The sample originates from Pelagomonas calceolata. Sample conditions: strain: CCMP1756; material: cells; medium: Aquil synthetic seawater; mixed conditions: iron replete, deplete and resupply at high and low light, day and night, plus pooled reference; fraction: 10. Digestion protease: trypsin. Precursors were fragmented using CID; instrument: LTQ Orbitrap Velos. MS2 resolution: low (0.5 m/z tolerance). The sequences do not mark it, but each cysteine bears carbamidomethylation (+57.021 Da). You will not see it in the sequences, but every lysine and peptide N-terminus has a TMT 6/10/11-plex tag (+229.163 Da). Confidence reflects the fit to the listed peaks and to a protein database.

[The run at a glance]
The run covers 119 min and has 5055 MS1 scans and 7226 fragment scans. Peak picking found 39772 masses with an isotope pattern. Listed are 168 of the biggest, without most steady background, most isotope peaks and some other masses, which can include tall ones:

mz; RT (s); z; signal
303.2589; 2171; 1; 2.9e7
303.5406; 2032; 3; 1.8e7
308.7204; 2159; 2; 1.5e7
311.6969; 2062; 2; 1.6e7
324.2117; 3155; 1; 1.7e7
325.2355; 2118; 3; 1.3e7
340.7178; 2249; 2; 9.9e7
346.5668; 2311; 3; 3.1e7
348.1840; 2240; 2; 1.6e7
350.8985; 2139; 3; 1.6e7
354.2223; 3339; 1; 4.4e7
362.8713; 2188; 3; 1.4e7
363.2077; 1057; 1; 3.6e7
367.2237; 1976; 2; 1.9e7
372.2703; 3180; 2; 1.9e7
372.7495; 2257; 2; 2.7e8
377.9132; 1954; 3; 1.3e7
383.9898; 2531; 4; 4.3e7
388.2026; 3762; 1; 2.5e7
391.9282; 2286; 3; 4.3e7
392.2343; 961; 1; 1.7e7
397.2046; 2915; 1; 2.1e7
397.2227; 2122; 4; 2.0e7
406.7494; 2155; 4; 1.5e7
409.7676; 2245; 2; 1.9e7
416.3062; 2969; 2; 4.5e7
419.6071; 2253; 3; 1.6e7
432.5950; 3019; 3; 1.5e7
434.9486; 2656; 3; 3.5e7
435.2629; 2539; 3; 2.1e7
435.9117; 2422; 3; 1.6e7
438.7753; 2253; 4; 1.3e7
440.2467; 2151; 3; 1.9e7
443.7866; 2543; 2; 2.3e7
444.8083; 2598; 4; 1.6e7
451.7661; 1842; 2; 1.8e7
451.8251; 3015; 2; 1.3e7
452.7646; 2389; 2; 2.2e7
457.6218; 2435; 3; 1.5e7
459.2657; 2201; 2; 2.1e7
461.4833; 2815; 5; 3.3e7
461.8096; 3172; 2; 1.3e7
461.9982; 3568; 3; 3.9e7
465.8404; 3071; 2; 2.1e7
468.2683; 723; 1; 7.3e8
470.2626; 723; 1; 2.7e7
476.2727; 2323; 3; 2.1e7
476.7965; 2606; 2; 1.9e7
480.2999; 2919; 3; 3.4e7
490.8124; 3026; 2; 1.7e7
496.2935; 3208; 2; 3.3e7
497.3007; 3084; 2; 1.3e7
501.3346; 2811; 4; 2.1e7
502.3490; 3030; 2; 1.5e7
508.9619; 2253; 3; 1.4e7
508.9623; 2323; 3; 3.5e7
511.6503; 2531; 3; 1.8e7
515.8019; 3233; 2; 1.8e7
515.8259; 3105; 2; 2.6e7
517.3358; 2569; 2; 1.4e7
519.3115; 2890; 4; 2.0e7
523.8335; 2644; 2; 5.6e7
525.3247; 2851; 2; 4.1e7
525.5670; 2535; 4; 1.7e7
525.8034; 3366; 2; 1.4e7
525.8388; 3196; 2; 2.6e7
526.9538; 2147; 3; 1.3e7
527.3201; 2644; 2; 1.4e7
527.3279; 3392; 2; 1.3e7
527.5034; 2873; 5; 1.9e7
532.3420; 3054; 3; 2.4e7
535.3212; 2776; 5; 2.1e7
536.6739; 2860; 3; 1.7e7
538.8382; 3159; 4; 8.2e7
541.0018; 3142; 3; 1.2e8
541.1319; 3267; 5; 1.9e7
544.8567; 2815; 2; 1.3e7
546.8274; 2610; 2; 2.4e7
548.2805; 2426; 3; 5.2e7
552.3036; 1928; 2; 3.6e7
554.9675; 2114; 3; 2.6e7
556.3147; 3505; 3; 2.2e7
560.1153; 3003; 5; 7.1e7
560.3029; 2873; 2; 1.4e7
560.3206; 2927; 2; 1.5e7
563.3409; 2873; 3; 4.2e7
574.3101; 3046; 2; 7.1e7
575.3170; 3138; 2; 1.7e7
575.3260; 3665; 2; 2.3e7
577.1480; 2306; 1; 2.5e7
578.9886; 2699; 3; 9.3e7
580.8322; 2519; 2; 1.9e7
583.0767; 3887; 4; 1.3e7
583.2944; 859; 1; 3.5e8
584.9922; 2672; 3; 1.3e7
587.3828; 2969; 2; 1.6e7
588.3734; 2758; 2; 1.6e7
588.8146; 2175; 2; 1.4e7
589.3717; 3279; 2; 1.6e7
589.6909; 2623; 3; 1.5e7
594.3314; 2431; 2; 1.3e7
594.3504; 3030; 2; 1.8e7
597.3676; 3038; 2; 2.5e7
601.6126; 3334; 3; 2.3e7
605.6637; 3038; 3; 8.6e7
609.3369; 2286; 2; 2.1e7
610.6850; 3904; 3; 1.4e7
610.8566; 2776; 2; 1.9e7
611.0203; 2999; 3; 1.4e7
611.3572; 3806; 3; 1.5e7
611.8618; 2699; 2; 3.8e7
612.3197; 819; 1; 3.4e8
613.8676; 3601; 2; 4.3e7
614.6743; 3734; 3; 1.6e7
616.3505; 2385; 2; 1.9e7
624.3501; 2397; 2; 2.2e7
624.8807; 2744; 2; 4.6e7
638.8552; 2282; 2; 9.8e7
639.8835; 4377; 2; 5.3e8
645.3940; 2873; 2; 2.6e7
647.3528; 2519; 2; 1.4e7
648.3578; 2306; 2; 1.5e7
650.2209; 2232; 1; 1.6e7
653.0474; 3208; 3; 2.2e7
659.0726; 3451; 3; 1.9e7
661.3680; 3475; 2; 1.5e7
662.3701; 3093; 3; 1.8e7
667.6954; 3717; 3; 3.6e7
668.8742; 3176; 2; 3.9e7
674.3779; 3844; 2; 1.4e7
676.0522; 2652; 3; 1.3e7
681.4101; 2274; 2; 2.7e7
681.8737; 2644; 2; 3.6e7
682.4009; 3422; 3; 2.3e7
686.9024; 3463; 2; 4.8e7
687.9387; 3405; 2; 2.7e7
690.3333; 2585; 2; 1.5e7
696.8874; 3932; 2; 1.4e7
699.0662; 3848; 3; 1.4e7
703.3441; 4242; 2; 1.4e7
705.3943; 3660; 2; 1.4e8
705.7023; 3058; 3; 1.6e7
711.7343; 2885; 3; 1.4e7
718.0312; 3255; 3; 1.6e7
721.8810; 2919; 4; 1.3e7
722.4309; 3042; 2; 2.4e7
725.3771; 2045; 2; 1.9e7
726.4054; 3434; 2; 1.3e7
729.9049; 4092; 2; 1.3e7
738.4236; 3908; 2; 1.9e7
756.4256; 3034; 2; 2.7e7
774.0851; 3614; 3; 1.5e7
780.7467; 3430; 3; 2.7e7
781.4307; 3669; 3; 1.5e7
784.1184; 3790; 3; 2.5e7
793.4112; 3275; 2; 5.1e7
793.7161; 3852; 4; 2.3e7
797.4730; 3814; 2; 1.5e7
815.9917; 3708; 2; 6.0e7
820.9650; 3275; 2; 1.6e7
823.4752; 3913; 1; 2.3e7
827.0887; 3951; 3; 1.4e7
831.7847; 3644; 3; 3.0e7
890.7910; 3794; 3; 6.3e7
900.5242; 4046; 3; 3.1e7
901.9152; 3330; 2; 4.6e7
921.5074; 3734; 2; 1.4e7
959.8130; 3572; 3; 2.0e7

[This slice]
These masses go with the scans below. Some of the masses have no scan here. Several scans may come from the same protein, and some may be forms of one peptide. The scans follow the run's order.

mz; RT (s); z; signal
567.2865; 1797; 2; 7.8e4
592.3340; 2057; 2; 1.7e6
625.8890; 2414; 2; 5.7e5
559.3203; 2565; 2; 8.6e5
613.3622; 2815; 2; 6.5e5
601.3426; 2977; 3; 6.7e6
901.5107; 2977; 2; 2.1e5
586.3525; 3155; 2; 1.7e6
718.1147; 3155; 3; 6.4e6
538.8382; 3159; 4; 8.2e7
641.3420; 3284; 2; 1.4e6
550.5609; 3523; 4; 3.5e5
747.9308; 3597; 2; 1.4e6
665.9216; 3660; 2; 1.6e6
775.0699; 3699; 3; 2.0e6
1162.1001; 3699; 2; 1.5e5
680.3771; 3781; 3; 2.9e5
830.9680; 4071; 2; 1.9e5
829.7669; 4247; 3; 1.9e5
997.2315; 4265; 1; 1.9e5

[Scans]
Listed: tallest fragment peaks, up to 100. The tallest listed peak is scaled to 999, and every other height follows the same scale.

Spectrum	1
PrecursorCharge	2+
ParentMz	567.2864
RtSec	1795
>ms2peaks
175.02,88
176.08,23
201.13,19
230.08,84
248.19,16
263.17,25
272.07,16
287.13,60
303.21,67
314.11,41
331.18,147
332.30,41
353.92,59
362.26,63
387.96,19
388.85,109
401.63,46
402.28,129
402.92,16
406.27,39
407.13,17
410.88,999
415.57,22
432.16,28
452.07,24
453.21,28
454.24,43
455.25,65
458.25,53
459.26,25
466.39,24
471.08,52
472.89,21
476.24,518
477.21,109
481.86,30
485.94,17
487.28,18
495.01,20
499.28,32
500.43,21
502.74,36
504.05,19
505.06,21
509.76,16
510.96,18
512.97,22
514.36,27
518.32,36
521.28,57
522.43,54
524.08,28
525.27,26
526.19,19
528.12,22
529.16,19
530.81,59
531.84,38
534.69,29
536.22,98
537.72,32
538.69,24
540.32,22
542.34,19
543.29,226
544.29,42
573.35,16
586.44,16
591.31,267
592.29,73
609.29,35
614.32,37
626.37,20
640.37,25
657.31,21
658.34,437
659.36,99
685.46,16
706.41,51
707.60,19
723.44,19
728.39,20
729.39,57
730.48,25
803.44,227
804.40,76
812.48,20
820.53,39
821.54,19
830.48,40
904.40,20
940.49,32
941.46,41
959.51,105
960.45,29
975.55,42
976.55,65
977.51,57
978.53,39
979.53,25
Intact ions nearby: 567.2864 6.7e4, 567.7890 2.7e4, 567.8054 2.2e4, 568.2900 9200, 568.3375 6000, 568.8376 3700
What it could be: {"TPDDATER": 0.99}
Source protein: CBM20 domain-containing protein (PECAL_4P27890, A0A8J2SYI9)
Fragment matches:
476.24	y4
658.34	b4
591.31	y5
803.44	y7
543.29	b3
331.18	b1
402.28	y7²⁺
477.21	y4 isotope
959.51	b7
659.36	b4 isotope
175.02	y1
230.08	y4-H2O²⁺ or y4-NH3²⁺
804.40	y7 isotope
592.29	y5 isotope
303.21	a1
729.39	b5
458.25	y4-H2O
544.29	b3 isotope
941.46	b7-H2O
830.48	b6
960.45	b7 isotope
640.37	b4-H2O
730.48	b5 isotope
812.48	b6-H2O

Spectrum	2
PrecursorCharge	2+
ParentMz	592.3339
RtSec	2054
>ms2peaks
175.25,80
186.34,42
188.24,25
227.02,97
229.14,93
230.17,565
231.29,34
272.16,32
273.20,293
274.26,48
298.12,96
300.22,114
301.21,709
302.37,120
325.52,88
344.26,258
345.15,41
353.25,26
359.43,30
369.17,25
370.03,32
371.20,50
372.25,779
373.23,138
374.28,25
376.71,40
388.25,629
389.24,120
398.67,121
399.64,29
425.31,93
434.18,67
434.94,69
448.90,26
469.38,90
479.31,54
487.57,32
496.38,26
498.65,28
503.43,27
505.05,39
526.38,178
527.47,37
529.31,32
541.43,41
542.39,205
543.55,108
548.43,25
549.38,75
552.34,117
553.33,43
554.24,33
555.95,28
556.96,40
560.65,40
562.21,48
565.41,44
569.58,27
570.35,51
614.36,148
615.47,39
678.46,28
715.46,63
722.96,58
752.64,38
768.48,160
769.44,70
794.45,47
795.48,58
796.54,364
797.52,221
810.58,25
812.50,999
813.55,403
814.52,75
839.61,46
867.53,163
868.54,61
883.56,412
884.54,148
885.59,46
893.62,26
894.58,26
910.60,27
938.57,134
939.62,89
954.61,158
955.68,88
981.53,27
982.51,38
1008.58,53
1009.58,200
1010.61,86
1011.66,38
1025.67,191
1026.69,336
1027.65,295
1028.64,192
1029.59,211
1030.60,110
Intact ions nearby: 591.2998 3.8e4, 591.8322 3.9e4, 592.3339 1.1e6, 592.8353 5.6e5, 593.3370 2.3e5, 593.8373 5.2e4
What it could be: {"AAPTPEAAAR": 0.99}
Source protein: Tripeptidyl-peptidase II (PCAL00307_LOCUS17511, A0A7S4A349)
Fragment matches:
812.50	y8
372.25	b2
301.21	b1
388.25	y4
883.56	y9
813.55	y8 isotope
796.54	b6
273.20	a1
344.26	a2
797.52	b6 isotope
542.39	a4
1009.58	b9
867.53	b7
768.48	a6
884.54	y9 isotope
614.36	y6
373.23	b2 isotope
938.57	b8
389.24	y4 isotope
552.34	b4-H2O
300.22	y3-NH3
229.14	y2-NH3
469.38	b3
939.62	b8 isotope
1010.61	b9 isotope
175.25	y1
715.46	y7
868.54	b7 isotope
795.48	y8-NH3
570.35	b4
371.20	y4-NH3
794.45	y8-H2O
553.33	b4-H2O isotope
615.47	y6 isotope
910.60	a8

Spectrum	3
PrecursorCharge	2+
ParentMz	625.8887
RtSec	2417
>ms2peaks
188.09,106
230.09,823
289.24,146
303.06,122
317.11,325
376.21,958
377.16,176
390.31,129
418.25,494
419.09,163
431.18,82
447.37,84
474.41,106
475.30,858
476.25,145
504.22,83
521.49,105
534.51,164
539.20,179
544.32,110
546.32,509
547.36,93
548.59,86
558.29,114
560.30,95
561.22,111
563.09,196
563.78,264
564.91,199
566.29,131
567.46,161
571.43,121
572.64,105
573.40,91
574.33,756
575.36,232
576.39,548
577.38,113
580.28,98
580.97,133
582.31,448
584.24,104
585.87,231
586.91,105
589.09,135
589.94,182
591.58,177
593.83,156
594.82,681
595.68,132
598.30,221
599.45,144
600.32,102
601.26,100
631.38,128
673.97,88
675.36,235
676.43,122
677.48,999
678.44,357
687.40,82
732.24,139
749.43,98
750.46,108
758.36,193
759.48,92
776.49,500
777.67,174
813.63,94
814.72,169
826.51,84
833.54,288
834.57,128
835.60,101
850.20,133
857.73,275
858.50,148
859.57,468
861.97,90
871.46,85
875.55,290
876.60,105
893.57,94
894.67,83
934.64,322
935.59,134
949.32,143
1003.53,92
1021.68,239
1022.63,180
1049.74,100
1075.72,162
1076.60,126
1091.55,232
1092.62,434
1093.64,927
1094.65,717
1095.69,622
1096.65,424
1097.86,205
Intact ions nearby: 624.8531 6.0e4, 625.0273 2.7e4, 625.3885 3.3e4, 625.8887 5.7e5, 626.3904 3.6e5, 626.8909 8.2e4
What it could be: {"STGVTTVK": 0.99}
Source protein: Ubiquitin-like domain-containing protein (PECAL_3P22370, A0A8J2SSH5)
Fragment matches:
677.48	y4
376.21	y1
475.30	b3 or y2
574.33	b4
576.39	y3
776.49	y5
418.25	b2
678.44	y4 isotope
317.11	b1
934.64	y7
875.55	b7
833.54	y6
675.36	b5
575.36	b4 isotope
377.16	y1 isotope
777.67	y5 isotope
419.09	b2 isotope
289.24	a1
935.59	y7 isotope
390.31	a2
834.57	y6 isotope
676.43	b5 isotope
577.38	y3 isotope
876.60	b7 isotope
447.37	a3

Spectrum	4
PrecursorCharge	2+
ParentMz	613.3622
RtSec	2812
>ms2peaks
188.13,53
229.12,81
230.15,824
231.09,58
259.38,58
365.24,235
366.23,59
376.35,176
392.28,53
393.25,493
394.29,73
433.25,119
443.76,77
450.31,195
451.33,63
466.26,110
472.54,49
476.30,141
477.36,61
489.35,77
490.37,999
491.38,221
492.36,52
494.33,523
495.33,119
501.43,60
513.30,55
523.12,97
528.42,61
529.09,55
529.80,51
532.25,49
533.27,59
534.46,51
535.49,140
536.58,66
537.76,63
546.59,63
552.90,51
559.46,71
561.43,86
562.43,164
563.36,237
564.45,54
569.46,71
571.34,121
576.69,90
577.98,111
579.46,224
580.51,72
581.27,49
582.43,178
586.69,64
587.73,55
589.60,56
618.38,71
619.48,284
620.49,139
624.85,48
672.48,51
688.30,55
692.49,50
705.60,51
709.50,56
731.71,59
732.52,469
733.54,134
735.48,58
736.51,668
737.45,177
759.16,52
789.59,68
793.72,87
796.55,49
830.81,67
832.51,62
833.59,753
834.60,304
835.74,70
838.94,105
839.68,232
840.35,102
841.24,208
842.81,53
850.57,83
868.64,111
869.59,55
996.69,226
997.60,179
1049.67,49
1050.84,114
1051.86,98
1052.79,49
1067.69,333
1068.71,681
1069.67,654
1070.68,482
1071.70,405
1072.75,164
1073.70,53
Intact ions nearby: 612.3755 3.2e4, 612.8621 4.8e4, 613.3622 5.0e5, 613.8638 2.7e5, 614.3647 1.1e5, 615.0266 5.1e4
What it could be: {"YTLEGGK": 0.99}
Source protein: Uncharacterized protein (PCAL00307_LOCUS4899, A0A7S3ZP72)
Fragment matches:
490.37	y3
833.59	y6
736.51	b4
494.33	b2
393.25	b1
732.52	y5
834.60	y6 isotope
619.48	y4
365.24	a1
579.46	a3
491.38	y3 isotope
737.45	b4 isotope
376.35	y1
476.30	b2-H2O
620.49	y4 isotope
733.54	y5 isotope
433.25	y2
495.33	b2 isotope
466.26	a2
850.57	b6
394.29	b1 isotope
832.51	b6-H2O

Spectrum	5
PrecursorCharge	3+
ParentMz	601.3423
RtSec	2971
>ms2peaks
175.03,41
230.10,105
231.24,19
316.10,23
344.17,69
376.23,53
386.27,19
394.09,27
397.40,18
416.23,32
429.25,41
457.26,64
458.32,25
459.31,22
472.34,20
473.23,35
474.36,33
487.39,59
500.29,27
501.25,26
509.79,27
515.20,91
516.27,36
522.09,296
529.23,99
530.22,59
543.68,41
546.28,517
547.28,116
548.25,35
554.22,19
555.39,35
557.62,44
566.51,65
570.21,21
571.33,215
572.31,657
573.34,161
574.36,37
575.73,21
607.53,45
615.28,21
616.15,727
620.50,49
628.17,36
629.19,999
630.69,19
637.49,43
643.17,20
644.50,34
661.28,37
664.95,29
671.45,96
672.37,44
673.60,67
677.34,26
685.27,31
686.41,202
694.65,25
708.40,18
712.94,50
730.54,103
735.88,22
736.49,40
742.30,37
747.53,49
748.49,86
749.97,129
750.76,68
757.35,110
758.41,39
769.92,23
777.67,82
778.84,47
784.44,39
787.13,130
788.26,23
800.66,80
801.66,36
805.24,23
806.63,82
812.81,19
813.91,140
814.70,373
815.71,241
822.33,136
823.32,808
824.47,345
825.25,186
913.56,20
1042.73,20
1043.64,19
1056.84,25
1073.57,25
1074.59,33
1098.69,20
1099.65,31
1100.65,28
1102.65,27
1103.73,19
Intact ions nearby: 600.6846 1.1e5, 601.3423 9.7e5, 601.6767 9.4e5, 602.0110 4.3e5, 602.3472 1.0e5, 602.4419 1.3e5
What it could be: {"NLDVLKDNQER": 0.90}
Fragment matches:
629.19	b7²⁺
616.15	y8²⁺
572.31	b3
546.28	y4
814.70	b10²⁺
571.33	b6²⁺
573.34	b3 isotope
749.97	b9²⁺
547.28	y4 isotope
529.23	y4-NH3
671.45	b4
344.17	b1
566.51	y7²⁺
457.26	b2
672.37	b4 isotope
175.03	y1
784.44	b5
661.28	y5
509.79	y6²⁺
458.32	b2 isotope

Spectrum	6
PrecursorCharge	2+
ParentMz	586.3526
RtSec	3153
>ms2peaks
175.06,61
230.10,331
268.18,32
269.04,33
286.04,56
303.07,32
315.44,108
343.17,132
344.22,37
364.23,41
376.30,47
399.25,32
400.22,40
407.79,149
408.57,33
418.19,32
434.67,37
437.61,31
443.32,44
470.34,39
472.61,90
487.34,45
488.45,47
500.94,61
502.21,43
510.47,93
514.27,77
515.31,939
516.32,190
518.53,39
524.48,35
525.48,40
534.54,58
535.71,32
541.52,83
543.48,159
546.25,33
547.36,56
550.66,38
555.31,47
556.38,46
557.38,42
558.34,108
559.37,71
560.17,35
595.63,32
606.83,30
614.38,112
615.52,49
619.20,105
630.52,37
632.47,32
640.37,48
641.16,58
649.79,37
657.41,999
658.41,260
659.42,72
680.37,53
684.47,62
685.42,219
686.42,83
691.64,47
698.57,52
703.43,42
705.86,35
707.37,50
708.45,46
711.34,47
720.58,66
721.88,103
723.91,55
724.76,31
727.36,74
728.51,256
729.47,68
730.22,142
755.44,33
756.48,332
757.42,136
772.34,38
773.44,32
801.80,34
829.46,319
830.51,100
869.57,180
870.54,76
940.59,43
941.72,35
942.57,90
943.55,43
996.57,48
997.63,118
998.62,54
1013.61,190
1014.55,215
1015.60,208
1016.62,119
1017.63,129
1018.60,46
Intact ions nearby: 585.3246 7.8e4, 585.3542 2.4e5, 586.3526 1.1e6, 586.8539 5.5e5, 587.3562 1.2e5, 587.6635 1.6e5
What it could be: {"IGDVAALQR": 0.99}
Source protein: Tudor domain-containing protein (PECAL_1P06320, A0A8J2SET3)
Fragment matches:
657.41	y6
515.31	b3
756.48	b6
829.46	y8
658.41	y6 isotope
685.42	b5
516.32	b3 isotope
869.57	b7
757.42	b6 isotope
343.17	b1
997.63	b8
614.38	b4
558.34	y5
830.51	y8 isotope
686.42	b5 isotope
870.54	b7 isotope
175.06	y1
998.62	b8 isotope
615.52	b4 isotope
640.37	y6-NH3
400.22	b2
772.34	y7
755.44	y7-NH3
399.25	y3-NH3

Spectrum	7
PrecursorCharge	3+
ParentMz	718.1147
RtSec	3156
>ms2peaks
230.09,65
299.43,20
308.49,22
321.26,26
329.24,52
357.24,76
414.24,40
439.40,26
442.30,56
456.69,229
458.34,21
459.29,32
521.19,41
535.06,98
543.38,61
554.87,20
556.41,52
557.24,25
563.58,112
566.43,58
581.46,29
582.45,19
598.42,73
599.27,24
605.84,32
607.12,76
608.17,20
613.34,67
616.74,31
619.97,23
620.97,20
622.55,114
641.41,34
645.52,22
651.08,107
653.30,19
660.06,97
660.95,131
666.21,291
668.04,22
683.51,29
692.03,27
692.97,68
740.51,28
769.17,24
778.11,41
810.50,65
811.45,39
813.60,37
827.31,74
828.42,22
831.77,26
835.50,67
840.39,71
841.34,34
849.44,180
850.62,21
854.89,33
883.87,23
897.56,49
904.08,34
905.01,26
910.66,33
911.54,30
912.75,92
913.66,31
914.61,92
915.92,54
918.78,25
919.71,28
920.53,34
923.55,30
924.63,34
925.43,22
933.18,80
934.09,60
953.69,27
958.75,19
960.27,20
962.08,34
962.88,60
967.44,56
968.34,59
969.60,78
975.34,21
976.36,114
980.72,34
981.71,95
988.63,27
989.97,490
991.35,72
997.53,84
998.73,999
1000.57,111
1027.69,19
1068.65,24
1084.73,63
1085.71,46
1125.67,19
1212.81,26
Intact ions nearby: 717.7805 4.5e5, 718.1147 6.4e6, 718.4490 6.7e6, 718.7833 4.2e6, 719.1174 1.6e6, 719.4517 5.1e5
What it could be: {"VLRDNIQGITKPAIR": 0.99}
Source protein: Histone H4 (PCAL00307_LOCUS446, A0A7S3ZJB1)
Fragment matches:
989.97	b14²⁺
849.44	b11²⁺
622.55	b13³⁺
563.58	b8²⁺
535.06	b7²⁺
660.06	b14³⁺
912.75	y14²⁺
914.61	y6
598.42	b3
1084.73	y8
442.30	b2
329.24	b1
1085.71	y8 isotope
813.60	y5
1212.81	y9
599.27	b3 isotope
1068.65	b7
1125.67	b8
1027.69	y7

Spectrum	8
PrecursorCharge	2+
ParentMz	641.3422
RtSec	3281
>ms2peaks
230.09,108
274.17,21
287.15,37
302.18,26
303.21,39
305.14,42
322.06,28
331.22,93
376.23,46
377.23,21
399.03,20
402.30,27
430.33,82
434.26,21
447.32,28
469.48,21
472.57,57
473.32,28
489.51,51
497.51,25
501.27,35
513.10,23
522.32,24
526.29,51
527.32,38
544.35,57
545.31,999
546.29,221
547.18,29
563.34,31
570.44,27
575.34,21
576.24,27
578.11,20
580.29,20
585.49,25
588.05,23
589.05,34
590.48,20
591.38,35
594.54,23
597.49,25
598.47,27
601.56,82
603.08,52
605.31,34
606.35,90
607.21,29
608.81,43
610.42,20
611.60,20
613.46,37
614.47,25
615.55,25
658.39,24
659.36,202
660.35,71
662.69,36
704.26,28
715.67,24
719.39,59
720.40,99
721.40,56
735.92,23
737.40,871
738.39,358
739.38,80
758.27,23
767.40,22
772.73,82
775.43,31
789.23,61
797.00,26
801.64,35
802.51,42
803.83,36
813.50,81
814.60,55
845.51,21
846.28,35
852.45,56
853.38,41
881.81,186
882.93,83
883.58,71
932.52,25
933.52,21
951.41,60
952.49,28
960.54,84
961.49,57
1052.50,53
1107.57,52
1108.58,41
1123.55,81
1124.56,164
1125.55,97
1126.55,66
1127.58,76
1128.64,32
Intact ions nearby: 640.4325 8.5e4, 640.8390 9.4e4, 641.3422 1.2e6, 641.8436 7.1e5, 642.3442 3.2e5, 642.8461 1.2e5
What it could be: {"TVDNPGFFR": 0.99}
Source protein: Gfo/Idh/MocA-like oxidoreductase N-terminal domain-containing protein (PCAL00307_LOCUS3694, A0A7S4E429)
Fragment matches:
545.31	b3
737.40	y6
738.39	y6 isotope
546.29	b3 isotope
659.36	b4
720.40	y6-NH3
331.22	b1
606.35	y5-NH3
960.54	b7
430.33	b2
813.50	b6
660.35	b4 isotope
951.41	y8
961.49	b7 isotope
721.40	y6-NH3 isotope
852.45	y7
814.60	b6 isotope
1107.57	b8
526.29	y4
305.14	y2-NH3
1108.58	b8 isotope
303.21	a1
607.21	y5-NH3 isotope
952.49	y8 isotope
402.30	a2

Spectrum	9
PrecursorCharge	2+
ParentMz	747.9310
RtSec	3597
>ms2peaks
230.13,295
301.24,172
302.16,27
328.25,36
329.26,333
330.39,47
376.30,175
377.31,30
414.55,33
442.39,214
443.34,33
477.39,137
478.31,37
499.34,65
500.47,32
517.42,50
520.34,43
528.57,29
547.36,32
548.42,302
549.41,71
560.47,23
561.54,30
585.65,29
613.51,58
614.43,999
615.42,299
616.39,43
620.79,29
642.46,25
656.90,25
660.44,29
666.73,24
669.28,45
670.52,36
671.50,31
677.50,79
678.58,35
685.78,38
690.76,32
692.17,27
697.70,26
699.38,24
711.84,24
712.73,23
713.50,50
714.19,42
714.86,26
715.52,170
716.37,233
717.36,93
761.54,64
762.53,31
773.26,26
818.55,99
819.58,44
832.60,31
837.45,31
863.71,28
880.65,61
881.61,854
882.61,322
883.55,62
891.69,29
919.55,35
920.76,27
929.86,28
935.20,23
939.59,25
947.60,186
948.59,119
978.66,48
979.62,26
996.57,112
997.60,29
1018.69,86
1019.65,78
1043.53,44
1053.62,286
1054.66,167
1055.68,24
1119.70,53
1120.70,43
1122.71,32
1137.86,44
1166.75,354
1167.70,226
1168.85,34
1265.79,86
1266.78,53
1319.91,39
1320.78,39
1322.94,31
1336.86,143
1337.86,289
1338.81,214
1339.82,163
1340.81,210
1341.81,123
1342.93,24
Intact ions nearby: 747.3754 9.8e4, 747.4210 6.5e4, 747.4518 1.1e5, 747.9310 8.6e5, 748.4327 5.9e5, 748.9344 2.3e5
What it could be: {"VLGDFGEATK": 0.99}
Source protein: Tripeptidyl-peptidase II (PCAL00307_LOCUS17511, A0A7S4A349)
Fragment matches:
614.43	b4
881.61	y6
1166.75	y9
329.26	b1
882.61	y6 isotope
548.42	y3
615.42	b4 isotope
1053.62	y8
1167.70	y9 isotope
442.39	b2
947.60	b7
376.30	y1
301.24	a1
1054.66	y8 isotope
477.39	y2
948.59	b7 isotope
996.57	y7
818.55	b6
1018.69	b8
677.50	y4
549.41	y3 isotope
761.54	b5
1119.70	b9
978.66	y7-H2O
819.58	b6 isotope
1120.70	b9 isotope
478.31	y2 isotope
678.58	y4 isotope
919.55	a7
443.34	b2 isotope
762.53	b5 isotope
377.31	y1 isotope
660.44	y4-NH3
997.60	y7 isotope

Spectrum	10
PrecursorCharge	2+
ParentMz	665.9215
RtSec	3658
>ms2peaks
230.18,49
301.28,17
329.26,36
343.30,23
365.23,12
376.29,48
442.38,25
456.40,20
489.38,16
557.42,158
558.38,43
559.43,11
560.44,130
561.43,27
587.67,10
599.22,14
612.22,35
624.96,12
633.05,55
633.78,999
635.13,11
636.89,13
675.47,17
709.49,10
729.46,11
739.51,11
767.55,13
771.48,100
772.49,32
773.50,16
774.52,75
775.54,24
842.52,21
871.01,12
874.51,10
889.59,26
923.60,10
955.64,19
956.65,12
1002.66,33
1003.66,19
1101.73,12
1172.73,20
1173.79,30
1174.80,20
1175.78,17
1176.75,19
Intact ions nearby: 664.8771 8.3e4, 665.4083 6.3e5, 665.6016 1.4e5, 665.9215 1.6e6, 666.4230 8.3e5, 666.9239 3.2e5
What it could be: {"VLDVDAIK": 0.99}
Source protein: Tripeptidyl-peptidase II (PCAL00307_LOCUS17511, A0A7S4A349)
Fragment matches:
557.42	b3
560.44	y3
771.48	b5
774.52	y5
376.29	y1
558.38	b3 isotope
329.26	b1
1002.66	y7
772.49	b5 isotope
561.43	y3 isotope
889.59	y6
442.38	b2
775.54	y5 isotope
842.52	b6
1003.66	y7 isotope
955.64	b7
489.38	y2
956.65	b7 isotope

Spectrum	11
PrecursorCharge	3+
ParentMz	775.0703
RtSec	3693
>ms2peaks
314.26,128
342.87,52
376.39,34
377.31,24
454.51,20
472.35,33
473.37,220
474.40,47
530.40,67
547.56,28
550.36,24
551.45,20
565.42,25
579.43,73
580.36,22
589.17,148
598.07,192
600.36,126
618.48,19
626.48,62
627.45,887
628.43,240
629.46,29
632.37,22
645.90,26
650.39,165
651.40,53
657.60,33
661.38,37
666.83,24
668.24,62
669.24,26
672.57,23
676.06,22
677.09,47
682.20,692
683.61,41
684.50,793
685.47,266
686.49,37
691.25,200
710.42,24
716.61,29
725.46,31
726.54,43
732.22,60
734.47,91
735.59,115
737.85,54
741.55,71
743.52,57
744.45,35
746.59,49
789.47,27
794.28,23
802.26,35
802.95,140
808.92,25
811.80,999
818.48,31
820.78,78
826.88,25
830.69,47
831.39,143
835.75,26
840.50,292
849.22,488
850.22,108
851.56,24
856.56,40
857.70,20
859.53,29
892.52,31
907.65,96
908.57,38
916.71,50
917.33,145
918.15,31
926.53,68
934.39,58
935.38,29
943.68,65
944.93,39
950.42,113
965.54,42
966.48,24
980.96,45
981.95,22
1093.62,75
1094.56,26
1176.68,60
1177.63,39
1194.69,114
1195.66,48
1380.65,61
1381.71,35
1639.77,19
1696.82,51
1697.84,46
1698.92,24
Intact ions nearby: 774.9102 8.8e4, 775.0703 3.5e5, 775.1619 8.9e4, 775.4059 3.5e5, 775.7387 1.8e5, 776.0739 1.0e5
What it could be: {"FSDAISDQTWSTAGPGPK": 0.99}
Source protein: Gfo/Idh/MocA-like oxidoreductase N-terminal domain-containing protein (PCAL00307_LOCUS3694, A0A7S4E429)
Fragment matches:
811.80	b13-H2O²⁺
627.45	y4
684.50	y5
682.20	b10-H2O²⁺
849.22	b14²⁺
685.47	y5 isotope
628.43	y4 isotope
473.37	y2
691.25	b10²⁺
598.07	b9²⁺
650.39	b4
314.26	y4²⁺
1194.69	b9
734.47	b11²⁺
1093.62	b8
579.43	b3
530.40	y3
943.68	y8
1380.65	b10
651.40	b4 isotope
1696.82	b14
1195.66	b9 isotope
474.40	y2 isotope
1697.84	b14 isotope
856.56	y7
1381.71	b10 isotope
376.39	y1
472.35	y8²⁺
1094.56	b8 isotope
565.42	y9²⁺
580.36	b3 isotope
632.37	b4-H2O
857.70	y7 isotope
1639.77	b13

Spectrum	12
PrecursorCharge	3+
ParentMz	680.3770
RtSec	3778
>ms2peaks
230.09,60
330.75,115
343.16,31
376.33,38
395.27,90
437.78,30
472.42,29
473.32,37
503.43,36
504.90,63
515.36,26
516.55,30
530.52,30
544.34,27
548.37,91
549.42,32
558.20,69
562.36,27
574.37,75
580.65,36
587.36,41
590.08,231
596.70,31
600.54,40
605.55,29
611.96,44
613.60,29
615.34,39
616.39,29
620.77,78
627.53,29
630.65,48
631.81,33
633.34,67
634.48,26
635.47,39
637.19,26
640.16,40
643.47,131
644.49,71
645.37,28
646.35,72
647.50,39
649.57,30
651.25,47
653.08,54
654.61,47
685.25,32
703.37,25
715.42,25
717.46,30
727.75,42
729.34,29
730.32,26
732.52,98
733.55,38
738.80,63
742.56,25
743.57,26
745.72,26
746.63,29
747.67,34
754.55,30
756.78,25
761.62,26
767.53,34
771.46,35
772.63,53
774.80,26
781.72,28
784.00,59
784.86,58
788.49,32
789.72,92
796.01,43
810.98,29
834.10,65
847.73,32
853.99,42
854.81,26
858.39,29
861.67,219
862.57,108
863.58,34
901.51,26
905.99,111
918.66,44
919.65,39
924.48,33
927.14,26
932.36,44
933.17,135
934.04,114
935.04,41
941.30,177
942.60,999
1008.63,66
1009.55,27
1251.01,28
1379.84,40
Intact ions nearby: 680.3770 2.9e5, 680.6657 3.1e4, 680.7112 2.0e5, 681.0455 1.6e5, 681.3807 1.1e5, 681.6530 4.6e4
What it could be: {"SGSSLAEFLEEGAKR": 0.99}
Source protein: EF-hand domain-containing protein (PCAL00307_LOCUS4223, A0A7S4E4C7)
Fragment matches:
590.08	y8²⁺
861.67	b7
933.17	b14²⁺
643.47	b5-H2O or y4-NH3
330.75	y4²⁺
862.57	b7 isotope
732.52	b6
789.72	y5 or y12²⁺
548.37	b4
395.27	y5²⁺
1008.63	b8
918.66	y6
1379.84	b11
733.55	b6 isotope
549.42	b4 isotope
516.55	y7²⁺
1009.55	b8 isotope

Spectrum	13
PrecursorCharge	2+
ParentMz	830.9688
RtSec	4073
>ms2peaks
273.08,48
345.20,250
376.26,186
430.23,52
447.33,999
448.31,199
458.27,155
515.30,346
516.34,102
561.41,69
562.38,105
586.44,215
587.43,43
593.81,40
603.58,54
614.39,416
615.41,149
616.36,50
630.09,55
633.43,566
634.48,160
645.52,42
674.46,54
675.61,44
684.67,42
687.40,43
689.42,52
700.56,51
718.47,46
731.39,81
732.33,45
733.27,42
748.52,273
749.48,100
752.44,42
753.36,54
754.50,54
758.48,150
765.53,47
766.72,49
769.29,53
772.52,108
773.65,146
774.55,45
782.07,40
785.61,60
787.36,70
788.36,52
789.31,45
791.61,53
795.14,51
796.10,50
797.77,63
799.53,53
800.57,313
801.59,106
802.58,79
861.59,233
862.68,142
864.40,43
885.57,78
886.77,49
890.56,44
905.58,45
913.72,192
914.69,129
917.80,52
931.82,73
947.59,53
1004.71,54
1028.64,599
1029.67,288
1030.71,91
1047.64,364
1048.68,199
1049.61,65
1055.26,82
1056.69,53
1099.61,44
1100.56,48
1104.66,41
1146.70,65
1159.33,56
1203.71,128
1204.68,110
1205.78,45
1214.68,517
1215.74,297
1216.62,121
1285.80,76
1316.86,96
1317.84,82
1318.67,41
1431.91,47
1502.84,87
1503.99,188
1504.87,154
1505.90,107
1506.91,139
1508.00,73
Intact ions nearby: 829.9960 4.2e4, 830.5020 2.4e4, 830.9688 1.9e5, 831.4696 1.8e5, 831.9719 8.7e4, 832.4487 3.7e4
What it could be: {"DLGVWLDADAK": 0.99}
Source protein: Tripeptidyl-peptidase II (PCAL00307_LOCUS17511, A0A7S4A349)
Fragment matches:
447.33	y2
1028.64	b7
633.43	y4
1214.68	b9
614.39	b4
1047.64	y7
515.30	b3
800.57	b5
1215.74	b9 isotope
1029.67	b7 isotope
748.52	y5
345.20	b1
861.59	y6
586.44	a4
1048.68	y7 isotope
448.31	y2 isotope
913.72	b6
376.26	y1
634.48	y4 isotope
458.27	b2
862.68	y6 isotope
914.69	b6 isotope
1203.71	y9
1204.68	y9 isotope
772.52	a5
801.59	b5 isotope
562.38	y3
516.34	b3 isotope
749.48	y5 isotope
1316.86	y10
1317.84	y10 isotope
731.39	y5-NH3
885.57	a6
1285.80	b10
1146.70	y8
732.33	y5-NH3 isotope
1099.61	b8

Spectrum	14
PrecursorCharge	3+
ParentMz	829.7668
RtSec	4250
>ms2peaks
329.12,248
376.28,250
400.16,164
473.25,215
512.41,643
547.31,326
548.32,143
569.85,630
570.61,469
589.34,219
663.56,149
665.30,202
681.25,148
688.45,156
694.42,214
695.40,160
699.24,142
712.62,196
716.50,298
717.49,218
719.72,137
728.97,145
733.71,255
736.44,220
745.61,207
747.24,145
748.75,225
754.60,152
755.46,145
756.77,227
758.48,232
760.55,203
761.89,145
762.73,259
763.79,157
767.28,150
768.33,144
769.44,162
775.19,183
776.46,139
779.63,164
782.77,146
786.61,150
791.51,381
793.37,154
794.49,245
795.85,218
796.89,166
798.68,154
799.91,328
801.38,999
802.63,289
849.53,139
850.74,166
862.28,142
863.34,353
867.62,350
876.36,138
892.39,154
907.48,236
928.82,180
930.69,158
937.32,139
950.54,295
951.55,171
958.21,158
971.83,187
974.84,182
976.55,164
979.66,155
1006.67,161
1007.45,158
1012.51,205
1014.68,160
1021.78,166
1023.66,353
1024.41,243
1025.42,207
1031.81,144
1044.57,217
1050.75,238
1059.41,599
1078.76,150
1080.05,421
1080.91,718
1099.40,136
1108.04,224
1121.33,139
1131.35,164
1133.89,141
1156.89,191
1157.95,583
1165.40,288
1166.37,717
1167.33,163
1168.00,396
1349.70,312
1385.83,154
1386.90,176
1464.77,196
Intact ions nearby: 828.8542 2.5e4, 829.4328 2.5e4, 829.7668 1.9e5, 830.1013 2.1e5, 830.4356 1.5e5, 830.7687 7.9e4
What it could be: {"VAFFQQVGGADDRMFFAPVR": 0.99}
Source protein: Tudor domain-containing protein (PECAL_1P06320, A0A8J2SET3)
Fragment matches:
512.41	y8²⁺
569.85	y9²⁺
1059.41	b17²⁺
1080.05	y19²⁺
1023.66	y8 or b16²⁺
867.62	y7
547.31	b3
1349.70	b11
950.54	b6
329.12	b1
736.44	y6
589.34	y5
1044.57	y18²⁺
694.42	b4
1464.77	b12
951.55	b6 isotope
400.16	b2
769.44	y14²⁺
548.32	b3 isotope
876.36	b14²⁺

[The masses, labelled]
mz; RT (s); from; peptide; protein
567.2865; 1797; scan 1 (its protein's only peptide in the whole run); TPDDATER; CBM20 domain-containing protein (A0A8J2SYI9) (rests on one peptide)
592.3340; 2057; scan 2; AAPTPEAAAR; Tripeptidyl-peptidase II (A0A7S4A349)
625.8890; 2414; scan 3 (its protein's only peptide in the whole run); STGVTTVK; Ubiquitin-like domain-containing protein (A0A8J2SSH5) (rests on one peptide)
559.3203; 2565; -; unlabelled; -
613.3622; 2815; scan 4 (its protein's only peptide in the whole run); YTLEGGK; Uncharacterized protein (A0A7S3ZP72) (rests on one peptide)
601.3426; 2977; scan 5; NLDVLKDNQER; -
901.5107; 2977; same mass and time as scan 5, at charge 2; NLDVLKDNQER; -
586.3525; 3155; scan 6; IGDVAALQR; Tudor domain-containing protein (A0A8J2SET3)
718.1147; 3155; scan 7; VLRDNIQGITKPAIR; Histone H4 (A0A7S3ZJB1)
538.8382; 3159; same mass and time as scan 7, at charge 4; VLRDNIQGITKPAIR; Histone H4 (A0A7S3ZJB1)
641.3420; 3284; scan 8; TVDNPGFFR; Gfo/Idh/MocA-like oxidoreductase N-terminal domain-containing protein (A0A7S4E429)
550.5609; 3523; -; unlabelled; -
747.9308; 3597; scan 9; VLGDFGEATK; Tripeptidyl-peptidase II (A0A7S4A349)
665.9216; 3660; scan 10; VLDVDAIK; Tripeptidyl-peptidase II (A0A7S4A349)
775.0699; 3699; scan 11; FSDAISDQTWSTAGPGPK; Gfo/Idh/MocA-like oxidoreductase N-terminal domain-containing protein (A0A7S4E429)
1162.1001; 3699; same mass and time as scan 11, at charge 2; FSDAISDQTWSTAGPGPK; Gfo/Idh/MocA-like oxidoreductase N-terminal domain-containing protein (A0A7S4E429)
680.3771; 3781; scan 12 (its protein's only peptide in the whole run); SGSSLAEFLEEGAKR; EF-hand domain-containing protein (A0A7S4E4C7) (rests on one peptide)
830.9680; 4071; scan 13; DLGVWLDADAK; Tripeptidyl-peptidase II (A0A7S4A349)
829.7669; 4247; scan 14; VAFFQQVGGADDRMFFAPVR; Tudor domain-containing protein (A0A8J2SET3)
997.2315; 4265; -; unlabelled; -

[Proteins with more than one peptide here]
- Scans 2, 9, 10 and 13: 4 peptides of Tripeptidyl-peptidase II (PCAL00307_LOCUS17511, A0A7S4A349). These scans cover residues 281-290, 1124-1133, 1237-1244 and 1341-1351 of its 1400 residues.
- Scans 6 and 14: 2 peptides of Tudor domain-containing protein (PECAL_1P06320, A0A8J2SET3). These scans cover residues 44-63 and 281-289 of its 379 residues.
- Scans 8 and 11: 2 peptides of Gfo/Idh/MocA-like oxidoreductase N-terminal domain-containing protein (PCAL00307_LOCUS3694, A0A7S4E429). These scans cover residues 160-177 and 185-193 of its 448 residues.